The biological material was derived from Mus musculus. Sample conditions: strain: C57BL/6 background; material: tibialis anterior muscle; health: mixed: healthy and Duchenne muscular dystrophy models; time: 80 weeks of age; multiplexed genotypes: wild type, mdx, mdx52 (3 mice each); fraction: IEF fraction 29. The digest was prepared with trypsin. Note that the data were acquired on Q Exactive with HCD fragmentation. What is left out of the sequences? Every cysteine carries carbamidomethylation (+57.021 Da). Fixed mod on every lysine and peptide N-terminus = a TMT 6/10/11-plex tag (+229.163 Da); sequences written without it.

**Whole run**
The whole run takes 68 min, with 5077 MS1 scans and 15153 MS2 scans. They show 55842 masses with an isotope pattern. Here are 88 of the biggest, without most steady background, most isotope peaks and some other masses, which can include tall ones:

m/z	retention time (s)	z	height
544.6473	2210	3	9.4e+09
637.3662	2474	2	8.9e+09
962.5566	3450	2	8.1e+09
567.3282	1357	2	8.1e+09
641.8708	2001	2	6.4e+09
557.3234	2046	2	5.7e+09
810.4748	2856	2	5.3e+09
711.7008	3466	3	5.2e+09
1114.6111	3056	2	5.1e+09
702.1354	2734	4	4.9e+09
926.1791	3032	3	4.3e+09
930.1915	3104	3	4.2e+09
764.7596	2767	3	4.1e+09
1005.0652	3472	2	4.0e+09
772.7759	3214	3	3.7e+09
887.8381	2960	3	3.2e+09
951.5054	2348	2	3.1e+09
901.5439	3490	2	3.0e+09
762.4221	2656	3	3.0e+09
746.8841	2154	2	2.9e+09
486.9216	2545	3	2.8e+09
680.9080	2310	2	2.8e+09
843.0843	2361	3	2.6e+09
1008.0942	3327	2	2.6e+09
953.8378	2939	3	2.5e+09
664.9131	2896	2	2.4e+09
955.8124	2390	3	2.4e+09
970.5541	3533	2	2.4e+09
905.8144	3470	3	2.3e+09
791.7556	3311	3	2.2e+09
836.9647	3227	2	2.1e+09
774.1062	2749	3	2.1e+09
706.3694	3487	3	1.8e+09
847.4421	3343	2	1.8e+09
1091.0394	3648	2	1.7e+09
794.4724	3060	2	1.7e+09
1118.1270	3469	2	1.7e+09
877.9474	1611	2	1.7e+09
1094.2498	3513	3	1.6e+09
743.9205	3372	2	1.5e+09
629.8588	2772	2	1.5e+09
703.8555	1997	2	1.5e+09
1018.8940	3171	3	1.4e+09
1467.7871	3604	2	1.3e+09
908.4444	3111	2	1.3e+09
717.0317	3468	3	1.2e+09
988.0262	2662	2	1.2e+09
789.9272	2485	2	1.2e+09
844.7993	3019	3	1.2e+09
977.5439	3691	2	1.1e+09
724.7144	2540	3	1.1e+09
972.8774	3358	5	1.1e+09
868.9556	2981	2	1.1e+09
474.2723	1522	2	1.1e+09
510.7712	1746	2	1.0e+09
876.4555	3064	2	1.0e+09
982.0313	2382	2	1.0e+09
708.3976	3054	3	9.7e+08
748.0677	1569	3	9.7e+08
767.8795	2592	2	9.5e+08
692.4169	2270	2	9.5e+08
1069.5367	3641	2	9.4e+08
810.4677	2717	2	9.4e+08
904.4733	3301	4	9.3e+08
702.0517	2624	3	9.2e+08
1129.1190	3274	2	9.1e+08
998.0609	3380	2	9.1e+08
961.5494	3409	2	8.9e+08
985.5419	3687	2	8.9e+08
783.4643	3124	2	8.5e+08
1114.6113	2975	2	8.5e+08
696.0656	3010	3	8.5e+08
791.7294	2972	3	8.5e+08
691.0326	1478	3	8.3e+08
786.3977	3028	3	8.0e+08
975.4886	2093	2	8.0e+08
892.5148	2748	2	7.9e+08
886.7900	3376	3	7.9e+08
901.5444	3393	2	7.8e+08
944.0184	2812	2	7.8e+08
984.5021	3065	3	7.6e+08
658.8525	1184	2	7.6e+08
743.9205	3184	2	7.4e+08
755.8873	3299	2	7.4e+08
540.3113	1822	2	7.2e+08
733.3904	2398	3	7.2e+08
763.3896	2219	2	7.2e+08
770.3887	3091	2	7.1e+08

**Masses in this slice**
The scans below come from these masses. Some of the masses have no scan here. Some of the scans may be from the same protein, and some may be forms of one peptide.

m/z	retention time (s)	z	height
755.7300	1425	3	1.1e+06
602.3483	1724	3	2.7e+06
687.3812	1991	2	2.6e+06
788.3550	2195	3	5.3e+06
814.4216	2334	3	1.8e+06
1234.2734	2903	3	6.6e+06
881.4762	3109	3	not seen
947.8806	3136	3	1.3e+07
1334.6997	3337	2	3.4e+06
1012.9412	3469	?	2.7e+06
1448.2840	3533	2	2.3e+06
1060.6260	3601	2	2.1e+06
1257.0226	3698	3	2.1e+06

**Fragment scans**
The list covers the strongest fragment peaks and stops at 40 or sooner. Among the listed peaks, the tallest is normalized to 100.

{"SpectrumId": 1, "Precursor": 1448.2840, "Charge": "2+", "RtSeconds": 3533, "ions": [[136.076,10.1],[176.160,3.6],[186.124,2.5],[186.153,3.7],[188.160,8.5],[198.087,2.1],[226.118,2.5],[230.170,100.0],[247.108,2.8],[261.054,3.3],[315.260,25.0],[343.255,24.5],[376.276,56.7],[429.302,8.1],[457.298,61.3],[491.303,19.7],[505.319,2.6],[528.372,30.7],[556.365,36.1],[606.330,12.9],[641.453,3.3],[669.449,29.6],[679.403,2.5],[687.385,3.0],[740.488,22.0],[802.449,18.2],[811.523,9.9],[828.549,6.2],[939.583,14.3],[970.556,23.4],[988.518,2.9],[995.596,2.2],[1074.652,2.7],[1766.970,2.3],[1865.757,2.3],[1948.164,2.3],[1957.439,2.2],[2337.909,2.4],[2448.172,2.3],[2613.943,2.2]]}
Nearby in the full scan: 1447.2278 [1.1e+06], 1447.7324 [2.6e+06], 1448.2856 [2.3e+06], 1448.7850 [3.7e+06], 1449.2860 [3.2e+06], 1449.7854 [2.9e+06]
Marked peaks: 376.276 y1, 491.303 y2, 606.330 y3, 802.449 y5, 988.518 y7, 343.255 b1, 457.298 b2, 556.365 b3, 669.449 b4, 740.488 b5, 811.523 b6, 939.583 b7, 687.385 y4-18, 315.260 a1, 429.302 a2, 528.372 a3, 641.453 a4, 136.076 imm Y, 230.170 cleaved tag
ID: INVLAAQYQSLLNSYGEPVDDK (0.99)

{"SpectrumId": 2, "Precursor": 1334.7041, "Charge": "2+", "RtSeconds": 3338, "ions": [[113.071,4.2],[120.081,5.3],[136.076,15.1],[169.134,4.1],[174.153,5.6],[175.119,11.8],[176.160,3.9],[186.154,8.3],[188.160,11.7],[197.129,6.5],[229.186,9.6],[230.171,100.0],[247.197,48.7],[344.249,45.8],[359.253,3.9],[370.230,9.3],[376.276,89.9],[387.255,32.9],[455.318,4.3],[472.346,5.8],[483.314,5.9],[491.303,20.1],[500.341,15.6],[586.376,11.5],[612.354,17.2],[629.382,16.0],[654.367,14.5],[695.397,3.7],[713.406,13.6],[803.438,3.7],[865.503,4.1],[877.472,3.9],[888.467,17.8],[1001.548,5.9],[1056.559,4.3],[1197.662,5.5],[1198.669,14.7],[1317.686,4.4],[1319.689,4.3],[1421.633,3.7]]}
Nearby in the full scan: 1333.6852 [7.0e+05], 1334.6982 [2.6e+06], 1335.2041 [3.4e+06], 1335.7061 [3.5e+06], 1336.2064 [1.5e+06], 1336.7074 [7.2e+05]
Marked peaks: 376.276 y1, 491.303 y2, 654.367 y3, 888.467 y5, 1001.548 y6, 1197.662 y8, 387.255 b1, 500.341 b2, 629.382 b3, 1056.559 b6, 359.253 y1-17, 483.314 b2-17, 612.354 b3-17, 713.406 b4-17, 472.346 a2, 169.134 int(PV-28), 197.129 int(PV), 120.081 imm F, 136.076 imm Y, 230.171 cleaved tag
ID: R[Deamidated]LETYYNATEPVISFYDK (0.90)

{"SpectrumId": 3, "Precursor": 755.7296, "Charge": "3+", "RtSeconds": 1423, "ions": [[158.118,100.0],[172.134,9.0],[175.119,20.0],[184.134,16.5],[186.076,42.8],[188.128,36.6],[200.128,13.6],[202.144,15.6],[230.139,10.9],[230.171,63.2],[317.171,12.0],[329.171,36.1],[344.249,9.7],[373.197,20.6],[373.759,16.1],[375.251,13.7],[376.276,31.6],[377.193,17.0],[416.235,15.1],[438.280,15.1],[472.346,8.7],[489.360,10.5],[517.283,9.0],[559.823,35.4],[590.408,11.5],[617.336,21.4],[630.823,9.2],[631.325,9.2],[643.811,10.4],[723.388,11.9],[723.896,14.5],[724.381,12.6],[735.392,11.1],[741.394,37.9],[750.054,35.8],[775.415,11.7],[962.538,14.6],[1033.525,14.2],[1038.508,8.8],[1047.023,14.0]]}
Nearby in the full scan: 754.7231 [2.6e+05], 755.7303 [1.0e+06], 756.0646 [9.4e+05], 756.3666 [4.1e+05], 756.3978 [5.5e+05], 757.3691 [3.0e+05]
Marked peaks: 376.276 y1, 489.360 y2, 590.408 y3, 416.235 y5-17^2, 750.054 prec-17^3, 230.171 cleaved tag
ID: RGETSGRVDDN[Deamidated]EETIK (0.15); else R[Deamidated]GETSGRVDDNEETIK (0.10); else RGETSGR[Deamidated]VDDNEETIK (0.10)
Localization is not certain.

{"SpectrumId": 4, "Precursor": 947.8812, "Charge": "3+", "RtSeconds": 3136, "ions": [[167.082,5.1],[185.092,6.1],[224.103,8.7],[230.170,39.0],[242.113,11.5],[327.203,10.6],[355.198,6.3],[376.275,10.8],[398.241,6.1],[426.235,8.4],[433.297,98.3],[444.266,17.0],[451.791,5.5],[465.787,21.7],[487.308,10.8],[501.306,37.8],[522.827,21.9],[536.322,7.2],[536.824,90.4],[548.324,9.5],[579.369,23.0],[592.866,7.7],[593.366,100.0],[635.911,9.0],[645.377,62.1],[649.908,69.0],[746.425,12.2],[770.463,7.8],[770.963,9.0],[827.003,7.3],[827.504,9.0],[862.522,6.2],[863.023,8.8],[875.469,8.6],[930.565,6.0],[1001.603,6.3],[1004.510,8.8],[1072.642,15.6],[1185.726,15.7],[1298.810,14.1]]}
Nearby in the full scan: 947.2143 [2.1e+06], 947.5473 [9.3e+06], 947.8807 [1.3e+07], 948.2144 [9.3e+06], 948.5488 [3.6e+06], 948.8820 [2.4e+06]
Marked peaks: 376.275 y1, 433.297 y2, 548.324 y3, 645.377 y4, 746.425 y5, 875.469 y6, 1004.510 y7, 444.266 b2, 930.565 b4, 465.787 b4^2, 1001.603 b5, 501.306 b5^2, 1072.642 b6, 536.824 b6^2, 1185.726 b7, 593.366 b7^2, 1298.810 b8, 649.908 b8^2, 770.463 b11^2, 827.003 b12^2, 862.522 b13^2, 167.082 int(PS-18), 185.092 int(PS), 224.103 int(PSG-18), 242.113 int(PSG), 355.198 int(LPSG), 426.235 int(PSGLA), 487.308 int(KE), 230.170 cleaved tag, 770.963 b11^2 13C, 827.504 b12^2 13C, 863.023 b13^2 13C
ID: VDKEAALLPSGLALEETPDGK at M+1 (0.99)

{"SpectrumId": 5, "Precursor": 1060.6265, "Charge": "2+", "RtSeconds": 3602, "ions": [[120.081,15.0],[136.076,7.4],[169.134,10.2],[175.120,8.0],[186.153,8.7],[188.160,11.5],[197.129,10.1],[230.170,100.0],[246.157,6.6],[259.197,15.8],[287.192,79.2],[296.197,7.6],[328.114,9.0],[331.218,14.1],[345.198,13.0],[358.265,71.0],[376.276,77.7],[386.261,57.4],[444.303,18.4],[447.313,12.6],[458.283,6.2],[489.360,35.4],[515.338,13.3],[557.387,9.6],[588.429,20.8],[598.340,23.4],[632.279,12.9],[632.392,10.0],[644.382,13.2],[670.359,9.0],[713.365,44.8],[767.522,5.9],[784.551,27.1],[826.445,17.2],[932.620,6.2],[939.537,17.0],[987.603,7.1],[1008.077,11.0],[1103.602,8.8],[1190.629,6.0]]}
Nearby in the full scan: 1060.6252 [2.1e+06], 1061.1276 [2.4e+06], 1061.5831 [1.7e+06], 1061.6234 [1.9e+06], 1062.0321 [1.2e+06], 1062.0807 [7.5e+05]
Marked peaks: 376.276 y1, 489.360 y2, 588.429 y3, 784.551 y5, 287.192 b1, 386.261 b2, 598.340 b4, 713.365 b5, 826.445 b6, 939.537 b7, 767.522 y5-17, 259.197 a1, 358.265 a2, 169.134 int(VP-28), 197.129 int(VP), 296.197 int(PVV), 328.114 int(PDD), 120.081 imm F, 136.076 imm Y, 230.170 cleaved tag
ID: GVPDDLLYSFPVVIK (0.99)

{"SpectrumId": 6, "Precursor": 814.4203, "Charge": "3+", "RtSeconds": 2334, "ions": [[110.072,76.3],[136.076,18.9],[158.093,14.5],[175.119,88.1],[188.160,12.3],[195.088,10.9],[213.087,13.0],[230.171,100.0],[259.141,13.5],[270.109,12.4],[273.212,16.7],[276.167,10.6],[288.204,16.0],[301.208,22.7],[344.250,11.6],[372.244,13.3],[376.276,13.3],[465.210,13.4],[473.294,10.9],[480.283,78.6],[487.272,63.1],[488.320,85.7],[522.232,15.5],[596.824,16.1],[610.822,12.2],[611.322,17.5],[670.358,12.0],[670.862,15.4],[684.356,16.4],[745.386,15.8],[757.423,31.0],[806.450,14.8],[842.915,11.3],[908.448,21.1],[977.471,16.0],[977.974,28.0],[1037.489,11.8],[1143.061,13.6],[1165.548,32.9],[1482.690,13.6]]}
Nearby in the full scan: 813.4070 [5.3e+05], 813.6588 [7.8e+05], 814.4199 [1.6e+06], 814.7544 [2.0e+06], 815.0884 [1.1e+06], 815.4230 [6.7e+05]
Marked peaks: 175.119 y1, 276.167 y2, 488.320 y4, 757.423 y7, 1482.690 y13, 301.208 b1, 372.244 b2, 487.272 b3, 480.283 b5^2, 610.822 b7^2, 684.356 b8^2, 842.915 b11^2, 977.471 b14^2, 158.093 y1-17, 259.141 y2-17, 273.212 a1, 344.250 a2, 213.087 int(PN[Deamidated]), 270.109 int(GPN[Deamidated]), 473.294 int(DK), 230.171 cleaved tag, 611.322 b7^2 13C, 977.974 b14^2 13C
ID: AADKDTCFSTEGPN[Deamidated]LVTR (0.99)

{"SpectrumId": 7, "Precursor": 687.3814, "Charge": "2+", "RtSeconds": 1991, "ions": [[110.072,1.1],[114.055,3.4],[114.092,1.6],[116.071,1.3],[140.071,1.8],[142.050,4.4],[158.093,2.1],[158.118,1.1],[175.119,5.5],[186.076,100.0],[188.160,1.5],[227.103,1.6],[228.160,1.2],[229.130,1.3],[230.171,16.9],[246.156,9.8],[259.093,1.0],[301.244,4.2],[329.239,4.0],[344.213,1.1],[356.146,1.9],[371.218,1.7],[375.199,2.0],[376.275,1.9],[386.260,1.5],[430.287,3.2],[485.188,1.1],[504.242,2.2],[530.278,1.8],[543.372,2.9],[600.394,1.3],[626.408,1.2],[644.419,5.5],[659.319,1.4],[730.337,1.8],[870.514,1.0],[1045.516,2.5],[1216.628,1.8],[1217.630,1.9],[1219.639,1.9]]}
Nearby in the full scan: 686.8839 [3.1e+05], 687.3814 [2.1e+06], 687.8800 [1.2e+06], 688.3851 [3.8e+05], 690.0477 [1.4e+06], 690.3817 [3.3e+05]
Marked peaks: 175.119 y1, 246.156 y2, 375.199 y3, 504.242 y4, 730.337 y6, 1045.516 y9, 329.239 b1, 430.287 b2, 543.372 b3, 644.419 b4, 870.514 b6, 158.093 y1-17, 229.130 y2-17, 626.408 b4-18, 301.244 a1, 356.146 int(PEE), 485.188 int(PEEE), 230.171 cleaved tag
ID: VTLTPEEEAR (0.99)

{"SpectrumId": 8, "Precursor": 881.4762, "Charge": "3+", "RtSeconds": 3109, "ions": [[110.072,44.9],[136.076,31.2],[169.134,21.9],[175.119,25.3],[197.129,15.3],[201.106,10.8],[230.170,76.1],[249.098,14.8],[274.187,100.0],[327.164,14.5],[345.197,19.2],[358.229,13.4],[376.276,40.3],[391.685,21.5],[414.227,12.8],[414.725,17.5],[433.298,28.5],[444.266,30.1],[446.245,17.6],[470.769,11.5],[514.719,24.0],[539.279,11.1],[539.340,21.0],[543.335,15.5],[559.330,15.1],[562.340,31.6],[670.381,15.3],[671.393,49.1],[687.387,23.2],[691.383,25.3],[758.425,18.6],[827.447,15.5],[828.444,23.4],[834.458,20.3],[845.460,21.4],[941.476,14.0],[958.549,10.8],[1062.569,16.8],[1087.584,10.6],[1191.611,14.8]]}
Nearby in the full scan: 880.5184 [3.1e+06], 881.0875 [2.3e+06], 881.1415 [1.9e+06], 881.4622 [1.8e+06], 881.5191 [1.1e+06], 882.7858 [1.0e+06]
Marked peaks: 175.119 y1, 274.187 y2, 941.476 y8, 444.266 b2, 543.335 b3, 671.393 b4, 834.458 b5, 1062.569 b7, 1191.611 b8, 110.072 imm H, 136.076 imm Y, 230.170 cleaved tag
ID: VDVQYLDEPVLTVHQTVSDVR at M+1 (0.90)

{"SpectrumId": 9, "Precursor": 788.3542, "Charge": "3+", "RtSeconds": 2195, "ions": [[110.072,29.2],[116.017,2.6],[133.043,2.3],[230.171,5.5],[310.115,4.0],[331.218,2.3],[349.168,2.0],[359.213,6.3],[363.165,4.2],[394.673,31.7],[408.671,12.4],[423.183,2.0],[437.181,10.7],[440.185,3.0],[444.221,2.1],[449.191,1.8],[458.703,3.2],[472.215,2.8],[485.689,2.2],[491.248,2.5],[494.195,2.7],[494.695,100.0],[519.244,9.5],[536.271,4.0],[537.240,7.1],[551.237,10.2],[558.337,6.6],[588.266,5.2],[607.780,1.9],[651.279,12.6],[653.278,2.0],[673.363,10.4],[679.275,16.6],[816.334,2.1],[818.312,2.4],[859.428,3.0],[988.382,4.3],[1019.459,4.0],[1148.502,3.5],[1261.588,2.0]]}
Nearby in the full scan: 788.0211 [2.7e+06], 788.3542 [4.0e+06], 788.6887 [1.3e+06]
Marked peaks: 359.213 b1, 519.244 b2, 679.275 b3, 816.334 b4, 408.671 b4^2, 437.181 b5^2, 988.382 b6, 494.695 b6^2, 551.237 b7^2, 607.780 b8^2, 485.689 b6-18^2, 331.218 a1, 491.248 a2, 651.279 a3, 310.115 int(HGD), 472.215 int(DRAE), 110.072 imm H, 133.043 imm C(cam), 230.171 cleaved tag
ID: ECCHGDLLECADDRAELA (0.70)

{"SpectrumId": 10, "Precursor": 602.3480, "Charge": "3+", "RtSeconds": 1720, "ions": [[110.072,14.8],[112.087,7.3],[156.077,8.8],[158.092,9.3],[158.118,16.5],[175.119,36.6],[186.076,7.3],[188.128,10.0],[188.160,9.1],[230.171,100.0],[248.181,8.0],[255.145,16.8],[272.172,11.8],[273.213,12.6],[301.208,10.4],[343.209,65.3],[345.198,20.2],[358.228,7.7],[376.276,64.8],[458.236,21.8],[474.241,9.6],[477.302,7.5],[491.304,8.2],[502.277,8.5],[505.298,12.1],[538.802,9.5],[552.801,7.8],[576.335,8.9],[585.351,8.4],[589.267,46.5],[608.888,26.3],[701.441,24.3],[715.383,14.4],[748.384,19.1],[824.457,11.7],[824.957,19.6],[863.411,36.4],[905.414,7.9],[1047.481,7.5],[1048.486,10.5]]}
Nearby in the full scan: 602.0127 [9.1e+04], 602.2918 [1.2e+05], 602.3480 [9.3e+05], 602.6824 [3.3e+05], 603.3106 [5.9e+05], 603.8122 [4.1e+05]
Marked peaks: 376.276 y1, 491.304 y2, 701.441 y4, 608.888 y7^2, 345.198 b1, 474.241 b2, 589.267 b3, 502.277 b5^2, 552.801 b6^2, 715.383 b9^2, 230.171 cleaved tag
ID: DEDGKTPLDK (0.99)

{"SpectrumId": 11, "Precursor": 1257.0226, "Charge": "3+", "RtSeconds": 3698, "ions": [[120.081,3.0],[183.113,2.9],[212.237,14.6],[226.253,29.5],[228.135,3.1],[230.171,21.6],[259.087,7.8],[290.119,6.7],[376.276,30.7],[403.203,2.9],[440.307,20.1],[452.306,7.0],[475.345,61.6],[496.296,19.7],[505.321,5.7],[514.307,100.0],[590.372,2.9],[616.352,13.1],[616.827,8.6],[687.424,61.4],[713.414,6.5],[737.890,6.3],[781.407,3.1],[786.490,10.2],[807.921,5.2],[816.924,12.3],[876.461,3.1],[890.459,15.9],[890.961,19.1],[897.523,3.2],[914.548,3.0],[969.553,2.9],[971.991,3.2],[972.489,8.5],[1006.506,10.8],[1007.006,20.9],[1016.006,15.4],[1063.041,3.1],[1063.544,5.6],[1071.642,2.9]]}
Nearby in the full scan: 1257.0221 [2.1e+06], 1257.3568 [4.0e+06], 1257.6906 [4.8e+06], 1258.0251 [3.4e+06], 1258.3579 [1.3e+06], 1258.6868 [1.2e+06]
Marked peaks: 376.276 y1, 475.345 y2, 590.372 y3, 687.424 y4, 786.490 y5, 914.548 y6, 616.352 b4, 616.827 b9^2, 737.890 b11^2, 781.407 b12^2, 816.924 b13^2, 890.459 b14^2, 971.991 b15^2, 897.523 y6-17, 807.921 b13-18^2, 1006.506 b16-18^2, 1063.041 b17-18^2, 1063.544 b17-17^2, 228.135 int(VQ), 120.081 imm F, 230.171 cleaved tag, 890.961 b14^2 13C, 1007.006 b16-18^2 13C
ID: ASLDRPFTDLESAFYSIVGLSSLGVQVPDVK (0.90)

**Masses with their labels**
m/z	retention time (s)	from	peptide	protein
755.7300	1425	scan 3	RGETSGRVDDN[Deamidated]EETIK (only a guess)	Ak1, if the peptide is right
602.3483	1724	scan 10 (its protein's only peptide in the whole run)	DEDGKTPLDK	Hectd1 (rests on one peptide)
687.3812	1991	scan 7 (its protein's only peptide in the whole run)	VTLTPEEEAR	Ldha (rests on one peptide)
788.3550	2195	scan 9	ECCHGDLLECADDRAELA (uncertain)	Alb, if the peptide is right
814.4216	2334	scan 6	AADKDTCFSTEGPN[Deamidated]LVTR	Alb
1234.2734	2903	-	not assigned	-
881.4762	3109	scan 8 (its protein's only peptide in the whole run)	VDVQYLDEPVLTVHQTVSDVR at M+1	Mdga1 (rests on one peptide)
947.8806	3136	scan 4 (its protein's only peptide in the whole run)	VDKEAALLPSGLALEETPDGK at M+1	Mdga1 (rests on one peptide)
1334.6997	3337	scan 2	R[Deamidated]LETYYNATEPVISFYDK	Ak1
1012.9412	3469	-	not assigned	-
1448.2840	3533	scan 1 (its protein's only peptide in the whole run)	INVLAAQYQSLLNSYGEPVDDK	Dnm1l (rests on one peptide)
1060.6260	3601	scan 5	GVPDDLLYSFPVVIK	Mdh1
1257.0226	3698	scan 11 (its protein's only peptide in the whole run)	ASLDRPFTDLESAFYSIVGLSSLGVQVPDVK	Rpn2 (rests on one peptide)

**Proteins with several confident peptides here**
- Scans 4 and 8: 2 peptides of MAM domain-containing glycosylphosphatidylinositol anchor protein 1 (Mdga1, Q0PMG2). These scans cover residues 124-144 and 478-498 of its 956 residues.